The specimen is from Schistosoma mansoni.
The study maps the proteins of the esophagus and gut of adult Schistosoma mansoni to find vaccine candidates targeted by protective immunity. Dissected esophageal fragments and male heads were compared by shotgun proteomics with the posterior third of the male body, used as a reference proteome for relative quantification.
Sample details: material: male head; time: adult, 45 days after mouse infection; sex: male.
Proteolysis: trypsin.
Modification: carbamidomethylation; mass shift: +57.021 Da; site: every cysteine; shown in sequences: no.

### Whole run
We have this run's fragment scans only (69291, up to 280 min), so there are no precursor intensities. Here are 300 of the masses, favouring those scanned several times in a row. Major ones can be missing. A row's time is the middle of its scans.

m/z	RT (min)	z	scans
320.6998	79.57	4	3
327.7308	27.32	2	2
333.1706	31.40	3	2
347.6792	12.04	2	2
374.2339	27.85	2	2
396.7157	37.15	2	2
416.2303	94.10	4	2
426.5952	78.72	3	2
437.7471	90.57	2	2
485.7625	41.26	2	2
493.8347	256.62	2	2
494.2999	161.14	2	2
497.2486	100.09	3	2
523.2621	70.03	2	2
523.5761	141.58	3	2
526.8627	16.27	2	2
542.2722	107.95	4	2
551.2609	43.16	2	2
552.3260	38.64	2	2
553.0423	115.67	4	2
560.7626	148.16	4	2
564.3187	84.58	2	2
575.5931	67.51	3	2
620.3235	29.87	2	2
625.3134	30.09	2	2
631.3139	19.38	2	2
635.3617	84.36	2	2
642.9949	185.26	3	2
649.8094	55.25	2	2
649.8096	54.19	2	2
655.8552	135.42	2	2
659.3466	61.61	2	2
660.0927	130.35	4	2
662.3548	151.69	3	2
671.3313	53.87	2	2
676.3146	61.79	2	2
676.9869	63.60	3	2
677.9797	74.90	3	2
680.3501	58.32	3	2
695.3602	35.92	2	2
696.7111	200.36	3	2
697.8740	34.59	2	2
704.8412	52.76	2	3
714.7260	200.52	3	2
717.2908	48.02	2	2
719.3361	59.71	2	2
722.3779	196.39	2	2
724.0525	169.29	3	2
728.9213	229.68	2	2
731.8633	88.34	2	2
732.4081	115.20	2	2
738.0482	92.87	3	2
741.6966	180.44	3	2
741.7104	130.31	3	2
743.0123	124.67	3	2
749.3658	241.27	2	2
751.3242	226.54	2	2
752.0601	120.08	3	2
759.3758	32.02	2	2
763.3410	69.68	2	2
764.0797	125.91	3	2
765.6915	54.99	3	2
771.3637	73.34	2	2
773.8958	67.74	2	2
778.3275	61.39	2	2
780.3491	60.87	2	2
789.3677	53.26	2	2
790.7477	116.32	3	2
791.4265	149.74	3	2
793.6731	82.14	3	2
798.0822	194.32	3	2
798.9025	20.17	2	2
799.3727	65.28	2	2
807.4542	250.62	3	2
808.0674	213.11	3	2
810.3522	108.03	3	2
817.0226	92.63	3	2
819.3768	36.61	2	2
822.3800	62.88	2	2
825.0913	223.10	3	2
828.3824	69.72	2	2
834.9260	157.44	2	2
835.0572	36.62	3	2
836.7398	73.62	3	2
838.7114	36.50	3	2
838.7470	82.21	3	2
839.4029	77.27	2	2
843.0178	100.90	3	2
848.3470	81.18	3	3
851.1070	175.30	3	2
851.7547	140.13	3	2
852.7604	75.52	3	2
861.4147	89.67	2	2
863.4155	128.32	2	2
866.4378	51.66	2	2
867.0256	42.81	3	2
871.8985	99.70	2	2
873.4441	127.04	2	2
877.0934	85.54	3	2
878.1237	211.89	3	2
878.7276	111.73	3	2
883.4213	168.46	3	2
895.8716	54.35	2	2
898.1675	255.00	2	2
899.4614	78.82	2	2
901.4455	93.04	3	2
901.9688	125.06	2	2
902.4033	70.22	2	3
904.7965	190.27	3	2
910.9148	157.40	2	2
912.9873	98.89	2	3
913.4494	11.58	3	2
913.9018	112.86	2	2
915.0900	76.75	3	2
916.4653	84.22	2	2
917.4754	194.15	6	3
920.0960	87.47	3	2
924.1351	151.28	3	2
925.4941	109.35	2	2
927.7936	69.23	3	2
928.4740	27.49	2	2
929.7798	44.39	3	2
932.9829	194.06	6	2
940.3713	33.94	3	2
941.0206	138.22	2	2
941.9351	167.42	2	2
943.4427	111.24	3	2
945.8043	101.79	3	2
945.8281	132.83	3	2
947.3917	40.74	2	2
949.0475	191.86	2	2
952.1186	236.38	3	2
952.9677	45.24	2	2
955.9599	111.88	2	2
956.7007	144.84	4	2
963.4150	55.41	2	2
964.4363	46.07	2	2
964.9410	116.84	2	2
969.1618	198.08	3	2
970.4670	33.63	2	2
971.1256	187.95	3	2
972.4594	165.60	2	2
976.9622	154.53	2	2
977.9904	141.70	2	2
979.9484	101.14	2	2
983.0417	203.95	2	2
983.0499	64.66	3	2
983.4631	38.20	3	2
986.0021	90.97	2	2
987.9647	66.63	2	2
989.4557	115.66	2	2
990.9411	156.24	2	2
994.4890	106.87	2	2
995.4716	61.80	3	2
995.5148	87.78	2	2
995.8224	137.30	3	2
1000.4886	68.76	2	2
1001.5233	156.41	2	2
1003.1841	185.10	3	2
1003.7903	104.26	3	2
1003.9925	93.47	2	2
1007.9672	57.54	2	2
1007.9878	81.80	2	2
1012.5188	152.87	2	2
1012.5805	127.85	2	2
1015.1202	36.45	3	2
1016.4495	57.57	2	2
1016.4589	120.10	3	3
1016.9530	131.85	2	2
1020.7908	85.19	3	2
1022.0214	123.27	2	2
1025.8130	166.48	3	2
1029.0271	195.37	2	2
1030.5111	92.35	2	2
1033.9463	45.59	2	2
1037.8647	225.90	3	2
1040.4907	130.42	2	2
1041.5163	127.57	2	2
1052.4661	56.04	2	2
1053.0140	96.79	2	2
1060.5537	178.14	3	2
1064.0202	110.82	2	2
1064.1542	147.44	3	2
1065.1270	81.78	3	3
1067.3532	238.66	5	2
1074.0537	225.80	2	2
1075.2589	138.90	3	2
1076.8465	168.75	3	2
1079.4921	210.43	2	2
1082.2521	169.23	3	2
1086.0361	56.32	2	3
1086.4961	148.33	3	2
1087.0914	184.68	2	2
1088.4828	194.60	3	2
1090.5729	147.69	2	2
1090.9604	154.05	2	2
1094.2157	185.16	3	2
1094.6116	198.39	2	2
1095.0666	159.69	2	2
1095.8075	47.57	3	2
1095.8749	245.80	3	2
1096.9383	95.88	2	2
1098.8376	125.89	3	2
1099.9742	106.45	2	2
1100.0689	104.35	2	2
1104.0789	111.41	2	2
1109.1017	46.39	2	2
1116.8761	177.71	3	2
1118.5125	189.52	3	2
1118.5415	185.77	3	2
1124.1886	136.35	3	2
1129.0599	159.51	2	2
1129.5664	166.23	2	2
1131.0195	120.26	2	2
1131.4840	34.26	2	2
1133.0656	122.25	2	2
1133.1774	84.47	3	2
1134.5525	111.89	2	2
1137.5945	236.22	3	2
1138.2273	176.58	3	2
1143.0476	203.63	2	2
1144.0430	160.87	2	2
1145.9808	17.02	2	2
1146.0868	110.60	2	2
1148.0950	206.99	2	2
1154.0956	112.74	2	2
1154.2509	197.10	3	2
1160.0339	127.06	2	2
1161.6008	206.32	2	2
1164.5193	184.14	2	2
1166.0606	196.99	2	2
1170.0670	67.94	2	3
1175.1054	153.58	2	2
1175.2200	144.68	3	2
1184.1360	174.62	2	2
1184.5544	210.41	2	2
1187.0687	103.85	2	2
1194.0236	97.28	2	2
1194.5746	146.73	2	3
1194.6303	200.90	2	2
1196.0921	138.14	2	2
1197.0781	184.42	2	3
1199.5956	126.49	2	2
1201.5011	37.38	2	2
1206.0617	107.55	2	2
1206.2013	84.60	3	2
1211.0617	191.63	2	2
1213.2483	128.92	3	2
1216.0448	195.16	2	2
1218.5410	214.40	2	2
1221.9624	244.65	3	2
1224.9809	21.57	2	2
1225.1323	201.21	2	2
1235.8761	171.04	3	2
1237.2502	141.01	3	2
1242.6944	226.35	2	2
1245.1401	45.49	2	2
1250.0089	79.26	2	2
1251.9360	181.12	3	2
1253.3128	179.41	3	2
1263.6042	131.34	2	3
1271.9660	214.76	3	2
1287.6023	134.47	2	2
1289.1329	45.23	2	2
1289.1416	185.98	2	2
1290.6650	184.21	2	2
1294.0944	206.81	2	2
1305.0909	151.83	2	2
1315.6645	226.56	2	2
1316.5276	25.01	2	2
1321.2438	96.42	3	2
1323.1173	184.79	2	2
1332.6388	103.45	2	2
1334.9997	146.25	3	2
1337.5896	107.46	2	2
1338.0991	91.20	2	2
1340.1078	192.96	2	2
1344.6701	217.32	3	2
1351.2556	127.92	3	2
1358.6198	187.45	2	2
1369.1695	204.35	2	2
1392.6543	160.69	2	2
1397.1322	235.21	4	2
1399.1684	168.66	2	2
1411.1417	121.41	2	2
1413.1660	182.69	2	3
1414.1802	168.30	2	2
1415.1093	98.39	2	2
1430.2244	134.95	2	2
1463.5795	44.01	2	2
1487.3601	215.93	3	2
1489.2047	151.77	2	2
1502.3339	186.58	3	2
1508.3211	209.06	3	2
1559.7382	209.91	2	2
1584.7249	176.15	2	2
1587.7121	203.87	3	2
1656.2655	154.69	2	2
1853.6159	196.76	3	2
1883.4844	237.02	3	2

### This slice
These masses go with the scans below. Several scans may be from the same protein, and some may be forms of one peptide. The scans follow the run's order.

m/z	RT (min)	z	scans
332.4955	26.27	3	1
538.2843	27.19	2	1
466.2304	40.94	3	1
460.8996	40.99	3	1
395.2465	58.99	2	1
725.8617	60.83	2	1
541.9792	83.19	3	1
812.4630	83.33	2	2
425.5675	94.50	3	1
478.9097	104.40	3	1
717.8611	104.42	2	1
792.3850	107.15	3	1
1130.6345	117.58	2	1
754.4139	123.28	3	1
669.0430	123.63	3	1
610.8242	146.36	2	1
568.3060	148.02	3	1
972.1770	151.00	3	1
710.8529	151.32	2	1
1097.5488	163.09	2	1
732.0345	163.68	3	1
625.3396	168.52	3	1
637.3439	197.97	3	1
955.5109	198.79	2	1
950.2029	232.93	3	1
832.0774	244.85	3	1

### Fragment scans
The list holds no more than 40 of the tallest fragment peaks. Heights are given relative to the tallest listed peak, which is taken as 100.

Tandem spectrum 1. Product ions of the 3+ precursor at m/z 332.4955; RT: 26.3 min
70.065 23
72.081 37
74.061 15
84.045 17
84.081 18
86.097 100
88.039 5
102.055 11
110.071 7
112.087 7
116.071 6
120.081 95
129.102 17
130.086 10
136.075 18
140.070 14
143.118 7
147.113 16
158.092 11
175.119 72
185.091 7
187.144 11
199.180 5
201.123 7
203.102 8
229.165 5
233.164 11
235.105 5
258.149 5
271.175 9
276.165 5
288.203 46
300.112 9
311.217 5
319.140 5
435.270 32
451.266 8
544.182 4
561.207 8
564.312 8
Explained peaks: 175.119 y1, 288.203 y2, 435.270 y3, 561.207 b4, 158.092 y1-NH3, 271.175 y2-NH3, 300.112 b2-NH3, 544.182 b4-NH3, 84.045 Imm-E-H2O, 86.097 Imm-L/I, 88.039 Imm-D, 102.055 Imm-E, 112.087 Imm-R-NH3, 120.081 Imm-F
Call: CREDFLR
Confidence in the match: confident, 98%
Source protein: Large ribosomal subunit protein eL21 (G4VEA9)

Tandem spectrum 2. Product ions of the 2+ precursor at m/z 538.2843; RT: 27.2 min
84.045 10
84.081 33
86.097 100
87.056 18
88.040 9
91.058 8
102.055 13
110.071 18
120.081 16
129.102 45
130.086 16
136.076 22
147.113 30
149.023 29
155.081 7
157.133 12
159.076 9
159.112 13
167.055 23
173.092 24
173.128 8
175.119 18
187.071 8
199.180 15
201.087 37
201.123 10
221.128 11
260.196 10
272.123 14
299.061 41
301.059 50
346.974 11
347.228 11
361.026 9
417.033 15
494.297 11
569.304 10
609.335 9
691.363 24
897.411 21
Explained peaks: 147.113 y1, 260.196 y2, 691.363 y7, 201.087 b2, 272.123 b3, 129.102 y1-H2O, 130.086 y1-NH3, 173.092 a2, 84.045 Imm-E-H2O, 84.081 Imm-K-NH3, 86.097 Imm-L/I, 102.055 Imm-E
Call: AEAIGSEGTIK
Confidence in the match: confident, 99%
Source protein: Rhodanese domain-containing protein (G4V9X4)

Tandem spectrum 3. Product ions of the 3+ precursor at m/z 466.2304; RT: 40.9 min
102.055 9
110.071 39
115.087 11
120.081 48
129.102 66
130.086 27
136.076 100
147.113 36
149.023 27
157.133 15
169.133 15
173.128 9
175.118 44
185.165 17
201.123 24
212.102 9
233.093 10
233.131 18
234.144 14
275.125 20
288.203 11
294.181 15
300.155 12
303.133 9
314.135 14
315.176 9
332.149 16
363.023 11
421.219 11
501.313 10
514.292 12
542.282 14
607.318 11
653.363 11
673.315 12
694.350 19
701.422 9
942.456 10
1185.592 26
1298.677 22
Explained peaks: 175.118 y1, 275.125 b2, 332.149 b3, 542.282 b5, 421.219 y3-CH4SO, 607.318 y5-CH4SO, 694.350 y6-CH4SO, 314.135 b3-H2O, 514.292 a5, 110.071 Imm-H, 136.076 Imm-Y
Call: HHGPLPSSVYM[Oxidation]R
Confidence in the match: fairly confident, 90%
Source protein: Large ribosomal subunit protein eL21 (G4VEA9)

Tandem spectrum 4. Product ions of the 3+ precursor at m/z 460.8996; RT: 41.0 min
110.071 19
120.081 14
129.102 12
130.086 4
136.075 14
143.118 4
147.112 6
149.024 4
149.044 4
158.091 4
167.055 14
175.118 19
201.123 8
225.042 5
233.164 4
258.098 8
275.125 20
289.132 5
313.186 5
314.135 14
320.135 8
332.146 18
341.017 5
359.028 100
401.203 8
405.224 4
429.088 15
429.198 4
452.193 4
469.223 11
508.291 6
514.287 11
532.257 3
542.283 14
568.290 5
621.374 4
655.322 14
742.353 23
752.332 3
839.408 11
Against scan 3, the neutral mass is about 15.99 Da lighter. Shared peaks include that scan's b2, b3, b5 and y1.
Explained peaks: 175.118 y1, 469.223 y3, 568.290 y4, 655.322 y5, 742.353 y6, 839.408 y7, 275.125 b2, 332.146 b3, 429.198 b4, 542.283 b5, 158.091 y1-NH3, 289.132 y2-NH3, 452.193 y3-NH3, 314.135 b3-H2O, 401.203 a4, 514.287 a5, 405.224 internal HGPL, 110.071 Imm-H, 136.075 Imm-Y
Call: HHGPLPSSVYMR
Confidence in the match: confident, 99%
Source protein: Large ribosomal subunit protein eL21 (G4VEA9)

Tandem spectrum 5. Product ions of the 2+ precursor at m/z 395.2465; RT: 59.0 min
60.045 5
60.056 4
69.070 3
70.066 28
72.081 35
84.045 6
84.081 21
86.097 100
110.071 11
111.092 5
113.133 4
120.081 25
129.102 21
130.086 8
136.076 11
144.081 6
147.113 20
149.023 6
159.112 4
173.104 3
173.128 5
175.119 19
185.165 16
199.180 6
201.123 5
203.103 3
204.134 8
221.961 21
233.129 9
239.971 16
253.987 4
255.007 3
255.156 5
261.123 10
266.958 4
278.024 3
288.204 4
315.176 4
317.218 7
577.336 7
Explained peaks: 147.113 y1, 204.134 y2, 317.218 y3, 577.336 y5, 129.102 y1-H2O, 130.086 y1-NH3, 185.165 a2, 233.129 internal PY-CO, 261.123 internal PY, 70.066 Imm-P, 72.081 Imm-V, 84.081 Imm-K-NH3, 86.097 Imm-L/I, 136.076 Imm-Y
Call: VLPYLGK
Confidence in the match: fairly confident, 95%
Source protein: Synembryn, putative (C4Q4S4)

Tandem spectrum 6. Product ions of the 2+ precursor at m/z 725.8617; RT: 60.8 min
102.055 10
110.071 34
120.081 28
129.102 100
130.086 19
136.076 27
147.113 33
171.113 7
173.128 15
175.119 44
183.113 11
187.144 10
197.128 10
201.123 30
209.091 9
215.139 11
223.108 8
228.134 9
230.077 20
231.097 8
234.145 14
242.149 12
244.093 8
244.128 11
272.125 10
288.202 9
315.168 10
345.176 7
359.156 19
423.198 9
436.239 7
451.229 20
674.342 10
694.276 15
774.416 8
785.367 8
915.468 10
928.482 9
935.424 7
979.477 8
Explained peaks: 147.113 y1, 234.145 y2, 979.477 y8, 244.128 b2, 359.156 b3, 129.102 y1-H2O, 130.086 y1-NH3, 345.176 y3-H2O, 102.055 Imm-E
Call: DKDLLQLM[Oxidation]DESK
Confidence in the match: fairly confident, 90%
Source protein: Putative syntenin (G4VM57)

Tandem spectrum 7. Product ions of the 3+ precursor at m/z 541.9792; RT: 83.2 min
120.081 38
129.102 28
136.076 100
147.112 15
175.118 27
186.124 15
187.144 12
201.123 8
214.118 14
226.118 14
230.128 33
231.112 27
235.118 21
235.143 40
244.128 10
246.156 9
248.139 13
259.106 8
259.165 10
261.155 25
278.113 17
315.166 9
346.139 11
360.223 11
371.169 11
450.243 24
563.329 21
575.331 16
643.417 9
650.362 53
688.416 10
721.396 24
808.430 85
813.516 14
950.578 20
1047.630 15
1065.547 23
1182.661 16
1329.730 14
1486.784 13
Explained peaks: 147.112 y1, 261.155 y2, 360.223 y3, 643.417 y6, 813.516 y8, 950.578 y9, 1047.630 y10, 129.102 y1-H2O, 244.128 y2-NH3, 235.143 a2, 315.166 internal NVT, 575.331 internal PHAVGI, 136.076 Imm-Y
Call: VYNVTPHAVGIIVNK
Confidence in the match: confident, 99%
Source protein: Large ribosomal subunit protein eL21 (G4VEA9)

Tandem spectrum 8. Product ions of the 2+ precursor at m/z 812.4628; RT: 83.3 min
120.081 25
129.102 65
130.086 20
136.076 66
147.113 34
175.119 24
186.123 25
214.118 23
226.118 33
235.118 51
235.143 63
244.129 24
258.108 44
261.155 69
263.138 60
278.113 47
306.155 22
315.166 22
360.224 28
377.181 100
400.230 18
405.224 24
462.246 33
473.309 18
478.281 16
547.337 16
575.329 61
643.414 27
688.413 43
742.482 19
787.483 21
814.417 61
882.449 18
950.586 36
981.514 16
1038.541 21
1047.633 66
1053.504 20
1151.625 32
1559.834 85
The same neutral mass as scan 7, at another charge and at about the same time. The peaks in common include that scan's y1, y2, y3, y6, y9 and y10.
Explained peaks: 147.113 y1, 261.155 y2, 360.224 y3, 473.309 y4, 643.414 y6, 742.482 y7, 950.586 y9, 1047.633 y10, 263.138 b2, 377.181 b3, 882.449 b8, 981.514 b9, 1038.541 b10, 1151.625 b11, 129.102 y1-H2O, 130.086 y1-NH3, 244.129 y2-NH3, 235.143 a2, 186.123 internal NV-CO, 214.118 internal NV, 235.118 internal PH, 278.113 internal YN, 306.155 internal PHA, 315.166 internal NVT, 405.224 internal PHAV, 462.246 internal PHAVG, 575.329 internal PHAVGI, 136.076 Imm-Y
Call: VYNVTPHAVGIIVNK
Confidence in the match: confident, 99%
Source protein: Large ribosomal subunit protein eL21 (G4VEA9)

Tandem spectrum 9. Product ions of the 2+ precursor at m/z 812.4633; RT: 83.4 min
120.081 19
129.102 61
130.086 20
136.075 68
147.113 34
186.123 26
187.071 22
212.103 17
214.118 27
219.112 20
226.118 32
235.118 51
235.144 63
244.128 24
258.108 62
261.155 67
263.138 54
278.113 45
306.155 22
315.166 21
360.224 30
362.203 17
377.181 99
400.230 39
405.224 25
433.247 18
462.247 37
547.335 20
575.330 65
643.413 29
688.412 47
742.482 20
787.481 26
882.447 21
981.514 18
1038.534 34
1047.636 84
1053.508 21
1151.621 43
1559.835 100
The same precursor as scan 8 and at about the same time. Shared peaks include scan 8's b10, b11, y1, y2, y3, y6, y7 and y10.
Explained peaks: 147.113 y1, 261.155 y2, 360.224 y3, 643.413 y6, 742.482 y7, 1047.636 y10, 263.138 b2, 377.181 b3, 882.447 b8, 981.514 b9, 1038.534 b10, 1151.621 b11, 129.102 y1-H2O, 130.086 y1-NH3, 244.128 y2-NH3, 235.144 a2, 186.123 internal NV-CO, 214.118 internal NV, 235.118 internal PH, 278.113 internal YN, 306.155 internal PHA, 315.166 internal NVT, 405.224 internal PHAV, 462.247 internal PHAVG, 575.330 internal PHAVGI, 136.075 Imm-Y
Call: VYNVTPHAVGIIVNK
Confidence in the match: confident, 99%
Source protein: Large ribosomal subunit protein eL21 (G4VEA9)

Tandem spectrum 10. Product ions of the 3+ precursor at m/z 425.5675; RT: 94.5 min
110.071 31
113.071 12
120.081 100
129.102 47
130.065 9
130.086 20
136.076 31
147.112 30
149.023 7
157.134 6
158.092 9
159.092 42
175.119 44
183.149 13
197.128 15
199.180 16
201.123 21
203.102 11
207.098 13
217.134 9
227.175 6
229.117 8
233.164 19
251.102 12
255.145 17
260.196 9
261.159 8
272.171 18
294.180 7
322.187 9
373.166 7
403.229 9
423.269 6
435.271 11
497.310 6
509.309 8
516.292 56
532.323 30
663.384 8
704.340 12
Explained peaks: 175.119 y1, 322.187 y2, 435.271 y3, 532.323 y4, 158.092 y1-NH3, 120.081 Imm-F, 159.092 Imm-W
Call: KVEAEWPIFR
Confidence in the match: fairly confident, 90%
Source protein: Protein BUD31 homolog (G4VHY6)

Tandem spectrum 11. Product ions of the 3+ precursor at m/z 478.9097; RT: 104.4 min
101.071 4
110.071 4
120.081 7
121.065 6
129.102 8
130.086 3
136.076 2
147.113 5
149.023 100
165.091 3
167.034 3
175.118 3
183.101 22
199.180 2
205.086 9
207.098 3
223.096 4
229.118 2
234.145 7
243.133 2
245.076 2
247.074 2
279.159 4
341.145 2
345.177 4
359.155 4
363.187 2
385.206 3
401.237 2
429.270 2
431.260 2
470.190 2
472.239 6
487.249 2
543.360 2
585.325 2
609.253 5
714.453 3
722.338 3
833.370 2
Against scan 6, this peptide measures about 16.00 Da lighter. The peaks in common include scan 6's b3, y1 and y2.
Explained peaks: 147.113 y1, 234.145 y2, 363.187 y3, 609.253 y5, 722.338 y6, 359.155 b3, 472.239 b4, 585.325 b5, 129.102 y1-H2O, 130.086 y1-NH3, 345.177 y3-H2O, 833.370 y7-NH3, 341.145 b3-H2O, 101.071 Imm-Q
Call: DKDLLQLMDESK
Confidence in the match: confident, 99%
Source protein: Putative syntenin (G4VM57)

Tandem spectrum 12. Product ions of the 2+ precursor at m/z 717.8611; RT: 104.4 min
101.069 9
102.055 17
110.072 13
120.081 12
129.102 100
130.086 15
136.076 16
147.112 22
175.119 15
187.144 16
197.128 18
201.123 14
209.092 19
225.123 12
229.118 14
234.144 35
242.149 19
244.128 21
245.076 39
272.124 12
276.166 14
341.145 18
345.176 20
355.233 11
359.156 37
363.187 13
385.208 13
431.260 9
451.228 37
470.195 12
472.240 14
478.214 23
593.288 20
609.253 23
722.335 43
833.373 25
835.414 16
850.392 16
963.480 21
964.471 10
Same neutral mass as scan 11, at another charge and at about the same time. Shared peaks include that scan's b3, b4, y1, y2, y3, y5 and y6.
Explained peaks: 147.112 y1, 234.144 y2, 363.187 y3, 478.214 y4, 609.253 y5, 722.335 y6, 850.392 y7, 963.480 y8, 244.128 b2, 359.156 b3, 472.240 b4, 129.102 y1-H2O, 130.086 y1-NH3, 345.176 y3-H2O, 833.373 y7-NH3, 341.145 b3-H2O, 201.123 internal DL-CO, 229.118 internal DL, 242.149 internal LQ, 245.076 internal DE, 355.233 internal LLQ, 101.069 Imm-Q, 102.055 Imm-E
Call: DKDLLQLMDESK
Confidence in the match: confident, 99%
Source protein: Putative syntenin (G4VM57)

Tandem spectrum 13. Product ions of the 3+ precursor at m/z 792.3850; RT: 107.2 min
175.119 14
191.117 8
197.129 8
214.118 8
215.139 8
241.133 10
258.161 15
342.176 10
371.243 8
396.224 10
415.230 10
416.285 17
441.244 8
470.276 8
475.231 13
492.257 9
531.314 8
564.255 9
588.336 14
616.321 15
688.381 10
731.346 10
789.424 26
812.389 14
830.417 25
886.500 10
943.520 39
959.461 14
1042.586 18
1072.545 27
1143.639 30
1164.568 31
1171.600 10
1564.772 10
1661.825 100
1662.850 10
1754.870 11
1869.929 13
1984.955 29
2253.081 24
Explained peaks: none made
Call: not identified
Several fragments fit a peptide of similar m/z: AGVNVTVGGLQGDGVLK (2+, m/z 792.44): 342.176 b4, 416.285 y4, 441.244 b5, 531.314 y5, 588.336 y6, 886.500 y9, 943.520 y10, 1042.586 y11, 1143.639 y12

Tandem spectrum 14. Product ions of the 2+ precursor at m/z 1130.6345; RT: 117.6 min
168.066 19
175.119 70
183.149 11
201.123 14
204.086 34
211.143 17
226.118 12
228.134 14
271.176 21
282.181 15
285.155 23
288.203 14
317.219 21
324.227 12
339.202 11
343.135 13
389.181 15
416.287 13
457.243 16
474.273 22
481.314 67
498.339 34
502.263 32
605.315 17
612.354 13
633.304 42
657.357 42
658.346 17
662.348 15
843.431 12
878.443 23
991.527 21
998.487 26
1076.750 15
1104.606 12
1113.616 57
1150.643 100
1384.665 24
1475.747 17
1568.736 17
Explained peaks: 317.219 y3, 416.287 y4, 285.155 b3, 878.443 b8, 991.527 b9, 1104.606 b10, 658.346 b12-NH3++
Call: NGILTNHQIIEVNGQNVVGLK
Confidence in the match: fairly confident, 90%
Source protein: Putative syntenin (G4VM57)

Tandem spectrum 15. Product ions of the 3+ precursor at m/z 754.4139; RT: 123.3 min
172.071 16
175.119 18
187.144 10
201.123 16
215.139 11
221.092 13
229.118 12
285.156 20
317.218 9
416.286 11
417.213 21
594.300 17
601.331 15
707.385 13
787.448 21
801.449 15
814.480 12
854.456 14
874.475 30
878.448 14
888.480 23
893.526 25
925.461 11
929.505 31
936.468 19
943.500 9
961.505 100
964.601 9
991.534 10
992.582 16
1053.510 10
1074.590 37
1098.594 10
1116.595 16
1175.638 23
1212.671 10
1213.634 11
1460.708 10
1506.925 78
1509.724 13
Compared with scan 14, the neutral mass is about 0.97 Da heavier. The peaks in common include that scan's b3, b8, b9, y3 and y4.
Explained peaks: 317.218 y3, 416.286 y4, 814.480 y8, 929.505 y9, 172.071 b2, 285.156 b3, 878.448 b8, 991.534 b9
Call: NGILTNHQIIEVN[Deamidated]GQNVVGLK
Confidence in the match: fairly confident, 90%
Source protein: Putative syntenin (G4VM57)

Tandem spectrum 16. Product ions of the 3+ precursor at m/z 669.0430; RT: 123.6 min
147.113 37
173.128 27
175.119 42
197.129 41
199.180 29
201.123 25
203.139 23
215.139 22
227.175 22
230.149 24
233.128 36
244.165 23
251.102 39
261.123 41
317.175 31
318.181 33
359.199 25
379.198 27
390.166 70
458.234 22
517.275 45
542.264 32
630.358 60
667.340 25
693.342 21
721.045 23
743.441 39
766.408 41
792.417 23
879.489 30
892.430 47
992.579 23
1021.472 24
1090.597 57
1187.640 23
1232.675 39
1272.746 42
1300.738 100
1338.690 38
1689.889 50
Explained peaks: 203.139 y2, 230.149 b2, 458.234 b4, 1090.597 b10, 1187.640 b11, 1300.738 b12, 1689.889 b15, 1272.746 a12, 390.166 internal PYE
Call: TKNNPVVTVHPLPYELIA
Confidence in the match: fairly confident, 90%
Source protein: Large ribosomal subunit protein eL21 (G4VEA9)

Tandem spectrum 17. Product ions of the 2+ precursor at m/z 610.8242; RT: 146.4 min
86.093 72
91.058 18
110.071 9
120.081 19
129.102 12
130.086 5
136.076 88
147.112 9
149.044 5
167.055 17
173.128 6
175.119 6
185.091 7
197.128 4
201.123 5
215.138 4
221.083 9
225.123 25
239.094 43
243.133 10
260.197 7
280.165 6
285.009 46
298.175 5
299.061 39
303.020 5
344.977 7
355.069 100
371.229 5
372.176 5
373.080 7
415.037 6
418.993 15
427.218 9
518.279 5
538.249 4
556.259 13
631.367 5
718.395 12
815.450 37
Explained peaks: 147.112 y1, 260.197 y2, 518.279 y4, 631.367 y5, 718.395 y6, 815.450 y7, 243.133 b2, 129.102 y1-H2O, 130.086 y1-NH3, 371.229 y3-H2O, 225.123 b2-H2O, 215.138 a2, 280.165 internal PSL-H2O, 298.175 internal PSL, 372.176 internal LEE, 427.218 internal PSLE, 556.259 internal PSLEE, 136.076 Imm-Y
Call: [Acetyl]-SLYPSLEELK
Confidence in the match: confident, 99%
Source protein: Putative syntenin (G4VM57)

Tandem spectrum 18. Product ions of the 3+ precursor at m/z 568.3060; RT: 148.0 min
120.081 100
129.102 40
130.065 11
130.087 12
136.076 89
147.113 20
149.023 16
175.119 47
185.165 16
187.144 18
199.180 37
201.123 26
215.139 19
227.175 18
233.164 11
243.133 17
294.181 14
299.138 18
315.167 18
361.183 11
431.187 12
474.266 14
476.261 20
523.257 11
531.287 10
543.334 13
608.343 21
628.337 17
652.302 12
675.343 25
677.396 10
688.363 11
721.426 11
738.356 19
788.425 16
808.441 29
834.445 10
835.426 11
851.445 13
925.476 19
Explained peaks: 147.113 y1, 294.181 y2, 608.343 y5, 721.426 y6, 688.363 b6, 835.426 b7, 129.102 y1-H2O, 130.087 y1-NH3, 315.167 internal SQV, 120.081 Imm-F
Call: KELTSEFFLSQVFK
Confidence in the match: fairly confident, 90%
Source protein: Synembryn, putative (C4Q4S4)

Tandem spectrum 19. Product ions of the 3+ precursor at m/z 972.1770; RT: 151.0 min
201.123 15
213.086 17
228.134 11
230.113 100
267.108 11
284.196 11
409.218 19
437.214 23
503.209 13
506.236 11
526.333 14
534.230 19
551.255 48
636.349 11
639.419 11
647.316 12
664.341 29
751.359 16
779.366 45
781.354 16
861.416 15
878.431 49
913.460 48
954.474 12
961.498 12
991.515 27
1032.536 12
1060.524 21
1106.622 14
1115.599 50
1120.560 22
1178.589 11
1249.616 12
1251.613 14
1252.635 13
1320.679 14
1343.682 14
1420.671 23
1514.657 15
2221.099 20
Explained peaks: none made
Call: none found

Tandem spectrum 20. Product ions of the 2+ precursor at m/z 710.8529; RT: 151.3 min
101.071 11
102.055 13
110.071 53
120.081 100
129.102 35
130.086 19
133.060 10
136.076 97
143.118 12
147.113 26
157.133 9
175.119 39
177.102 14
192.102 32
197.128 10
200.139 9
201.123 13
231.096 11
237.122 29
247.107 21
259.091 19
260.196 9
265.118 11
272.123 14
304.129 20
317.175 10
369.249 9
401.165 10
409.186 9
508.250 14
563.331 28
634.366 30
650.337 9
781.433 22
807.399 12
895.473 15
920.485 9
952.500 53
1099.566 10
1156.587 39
Explained peaks: 175.119 y1, 563.331 y5, 634.366 y6, 781.433 y7, 895.473 y8, 952.500 y9, 1099.566 y10, 1156.587 y11, 265.118 b2, 247.107 b2-H2O, 304.129 b3-H2O, 237.122 a2, 120.081 Imm-F, 136.076 Imm-Y
Call: YTGFGNFAGFLAR
Confidence in the match: confident, 99%
Source protein: Synembryn, putative (C4Q4S4)

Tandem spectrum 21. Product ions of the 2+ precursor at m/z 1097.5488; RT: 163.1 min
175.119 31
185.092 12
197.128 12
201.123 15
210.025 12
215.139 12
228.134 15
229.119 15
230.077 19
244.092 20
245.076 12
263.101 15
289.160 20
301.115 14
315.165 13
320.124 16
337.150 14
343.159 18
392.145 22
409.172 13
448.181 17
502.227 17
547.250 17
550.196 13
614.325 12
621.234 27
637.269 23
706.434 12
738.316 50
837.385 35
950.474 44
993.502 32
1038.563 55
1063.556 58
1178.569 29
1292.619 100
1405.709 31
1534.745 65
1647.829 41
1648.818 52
Explained peaks: 175.119 y1, 637.269 y6, 738.316 y7, 837.385 y8, 950.474 y9, 1063.556 y10, 1178.569 y11, 1292.619 y12, 1405.709 y13, 1534.745 y14, 1647.829 y15, 320.124 b3, 448.181 b4, 547.250 b5, 201.123 internal VT, 228.134 internal QV, 229.119 internal DI, 230.077 internal ND, 244.092 internal DQ, 301.115 internal GDQ, 343.159 internal DQV
Call: FGDQVLEINDILVTGCSGTR
Confidence in the match: confident, 99%
Source protein: Putative syntenin (G4VM57)

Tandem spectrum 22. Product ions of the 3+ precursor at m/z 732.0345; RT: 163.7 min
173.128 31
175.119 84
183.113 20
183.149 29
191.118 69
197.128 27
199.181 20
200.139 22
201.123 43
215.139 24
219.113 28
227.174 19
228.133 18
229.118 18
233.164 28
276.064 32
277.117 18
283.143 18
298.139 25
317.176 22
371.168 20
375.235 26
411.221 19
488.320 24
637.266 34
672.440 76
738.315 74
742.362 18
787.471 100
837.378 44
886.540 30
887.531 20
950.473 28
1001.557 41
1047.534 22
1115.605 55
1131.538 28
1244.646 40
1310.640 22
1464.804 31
The same neutral mass as scan 21, at another charge. Shared peaks include that scan's y1, y6, y7, y8 and y9.
Explained peaks: 175.119 y1, 637.266 y6, 738.315 y7, 837.378 y8, 950.473 y9, 1131.538 b10
Call: FGDQVLEINDILVTGCSGTR
Confidence in the match: fairly confident, 90%
Source protein: Putative syntenin (G4VM57)

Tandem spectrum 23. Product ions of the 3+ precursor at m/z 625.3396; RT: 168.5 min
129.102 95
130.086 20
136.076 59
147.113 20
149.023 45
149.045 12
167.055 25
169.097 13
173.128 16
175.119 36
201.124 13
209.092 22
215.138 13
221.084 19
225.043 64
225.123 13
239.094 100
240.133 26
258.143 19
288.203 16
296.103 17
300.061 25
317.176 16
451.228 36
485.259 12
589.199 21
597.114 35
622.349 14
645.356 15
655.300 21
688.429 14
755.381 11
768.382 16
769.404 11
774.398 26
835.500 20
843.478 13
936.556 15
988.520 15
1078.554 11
Explained peaks: 147.113 y1, 622.349 y5, 129.102 y1-H2O, 130.086 y1-NH3, 258.143 y2-NH3
Call: DKPAAMFHLIQSFLQK
Confidence in the match: tentative, 60%
Other contenders: HLFDCPIYRVKLGQK [doubtful, 5%]
More than one peptide fits the precursor and some of the fragments.
Source protein: Carboxypeptidase (A0A3Q0KTE8), if the peptide is right

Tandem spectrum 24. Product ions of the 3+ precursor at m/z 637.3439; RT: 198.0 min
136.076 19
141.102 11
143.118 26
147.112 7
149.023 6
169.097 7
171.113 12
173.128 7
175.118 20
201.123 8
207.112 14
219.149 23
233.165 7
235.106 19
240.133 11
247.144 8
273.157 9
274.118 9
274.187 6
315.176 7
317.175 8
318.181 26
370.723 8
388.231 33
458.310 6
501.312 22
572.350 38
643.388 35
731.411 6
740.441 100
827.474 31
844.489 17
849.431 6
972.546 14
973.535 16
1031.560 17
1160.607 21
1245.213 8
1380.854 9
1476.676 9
Explained peaks: 175.118 y1, 274.187 y2, 388.231 y4, 501.312 y5, 572.350 y6, 643.388 y7, 740.441 y8, 370.723 y8++, 827.474 y9, 1031.560 y11, 1160.607 y12, 171.113 b2, 318.181 b3, 143.118 a2, 141.102 internal PA-CO, 169.097 internal PA, 207.112 internal SF-CO, 219.149 internal FV-CO, 235.106 internal SF, 240.133 internal PAA, 247.144 internal FV
Call: GIFVSFVEGFSPAALGGVR
Confidence in the match: confident, 99%
Source protein: Putative syntenin (G4VM57)

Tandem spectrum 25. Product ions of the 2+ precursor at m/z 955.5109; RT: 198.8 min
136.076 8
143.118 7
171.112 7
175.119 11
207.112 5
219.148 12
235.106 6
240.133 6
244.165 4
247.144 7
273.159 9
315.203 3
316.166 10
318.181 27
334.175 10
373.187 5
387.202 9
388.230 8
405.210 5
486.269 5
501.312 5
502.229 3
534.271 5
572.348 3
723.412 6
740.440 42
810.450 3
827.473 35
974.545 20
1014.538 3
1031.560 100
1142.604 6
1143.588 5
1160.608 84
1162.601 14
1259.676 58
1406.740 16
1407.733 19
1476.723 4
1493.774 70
Same neutral mass as scan 24, in a different charge state. The peaks in common include scan 24's y1, y4, y5, y6, y8, y9, y11 and y12.
Explained peaks: 175.119 y1, 388.230 y4, 501.312 y5, 572.348 y6, 740.440 y8, 827.473 y9, 974.545 y10, 1031.560 y11, 1160.608 y12, 1259.676 y13, 1406.740 y14, 1493.774 y15, 171.112 b2, 318.181 b3, 723.412 y8-NH3, 810.450 y9-NH3, 1014.538 y11-NH3, 1142.604 y12-H2O, 1143.588 y12-NH3, 486.269 b5-H2O, 143.118 a2, 207.112 internal SF-CO, 219.148 internal FV-CO, 235.106 internal SF, 240.133 internal PAA, 247.144 internal FV, 316.166 internal FVS-H2O, 334.175 internal FVS, 1407.733 y14 iso1
Call: GIFVSFVEGFSPAALGGVR
Confidence in the match: confident, 99%
Source protein: Putative syntenin (G4VM57)

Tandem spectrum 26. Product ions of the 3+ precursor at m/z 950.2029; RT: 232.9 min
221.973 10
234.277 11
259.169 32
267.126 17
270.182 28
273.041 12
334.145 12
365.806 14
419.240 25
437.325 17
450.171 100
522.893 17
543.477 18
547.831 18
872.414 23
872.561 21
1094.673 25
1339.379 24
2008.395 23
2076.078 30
Explained peaks: none made
Call: unknown

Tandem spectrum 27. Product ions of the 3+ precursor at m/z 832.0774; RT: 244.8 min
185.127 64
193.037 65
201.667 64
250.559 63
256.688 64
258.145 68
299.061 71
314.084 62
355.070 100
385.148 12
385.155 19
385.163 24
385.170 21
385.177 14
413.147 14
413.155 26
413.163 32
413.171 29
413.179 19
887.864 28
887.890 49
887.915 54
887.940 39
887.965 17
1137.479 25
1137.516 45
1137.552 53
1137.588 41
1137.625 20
Explained peaks: none made
Call: no reliable match

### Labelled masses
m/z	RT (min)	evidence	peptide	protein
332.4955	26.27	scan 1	CREDFLR	Large ribosomal subunit protein eL21 (G4VEA9)
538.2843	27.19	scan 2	AEAIGSEGTIK	Rhodanese domain-containing protein (G4V9X4)
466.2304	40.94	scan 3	HHGPLPSSVYM[Oxidation]R	Large ribosomal subunit protein eL21 (G4VEA9)
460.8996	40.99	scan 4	HHGPLPSSVYMR	Large ribosomal subunit protein eL21 (G4VEA9)
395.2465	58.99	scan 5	VLPYLGK	Synembryn, putative (C4Q4S4)
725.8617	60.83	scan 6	DKDLLQLM[Oxidation]DESK	Putative syntenin (G4VM57)
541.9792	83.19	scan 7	VYNVTPHAVGIIVNK	Large ribosomal subunit protein eL21 (G4VEA9)
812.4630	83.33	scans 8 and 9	VYNVTPHAVGIIVNK	Large ribosomal subunit protein eL21 (G4VEA9)
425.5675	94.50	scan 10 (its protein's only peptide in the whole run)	KVEAEWPIFR	Protein BUD31 homolog (G4VHY6) (rests on one peptide)
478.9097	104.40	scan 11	DKDLLQLMDESK	Putative syntenin (G4VM57)
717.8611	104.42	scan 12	DKDLLQLMDESK	Putative syntenin (G4VM57)
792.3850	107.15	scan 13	unlabelled	-
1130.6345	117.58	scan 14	NGILTNHQIIEVNGQNVVGLK	Putative syntenin (G4VM57)
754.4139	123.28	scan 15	NGILTNHQIIEVN[Deamidated]GQNVVGLK	Putative syntenin (G4VM57)
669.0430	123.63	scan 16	TKNNPVVTVHPLPYELIA	Large ribosomal subunit protein eL21 (G4VEA9)
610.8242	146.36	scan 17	[Acetyl]-SLYPSLEELK	Putative syntenin (G4VM57)
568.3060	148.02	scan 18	KELTSEFFLSQVFK	Synembryn, putative (C4Q4S4)
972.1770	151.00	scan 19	unlabelled	-
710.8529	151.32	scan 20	YTGFGNFAGFLAR	Synembryn, putative (C4Q4S4)
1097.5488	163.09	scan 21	FGDQVLEINDILVTGCSGTR	Putative syntenin (G4VM57)
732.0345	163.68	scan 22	FGDQVLEINDILVTGCSGTR	Putative syntenin (G4VM57)
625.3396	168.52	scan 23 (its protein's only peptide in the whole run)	DKPAAMFHLIQSFLQK (uncertain)	Carboxypeptidase (A0A3Q0KTE8), if the peptide is right (rests on one peptide)
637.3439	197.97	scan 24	GIFVSFVEGFSPAALGGVR	Putative syntenin (G4VM57)
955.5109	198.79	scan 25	GIFVSFVEGFSPAALGGVR	Putative syntenin (G4VM57)
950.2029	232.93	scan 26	unlabelled	-
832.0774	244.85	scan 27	unlabelled	-

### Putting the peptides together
- Scans 1, 3, 4, 7, 8, 9 and 16: 4 peptides of Large ribosomal subunit protein eL21 (G4VEA9). These scans cover residues 21-32, 64-78, 101-107 and 143-160 of its 160 residues.
- Scans 5, 18 and 20: 3 peptides of Synembryn, putative (C4Q4S4). These scans cover residues 66-79, 341-347 and 396-408 of its 528 residues.
- Scans 6, 11, 12, 14, 15, 17, 21, 22, 24 and 25: 5 peptides of Putative syntenin (G4VM57). These scans cover residues 2-11, 134-172 and 229-261 of its 297 residues.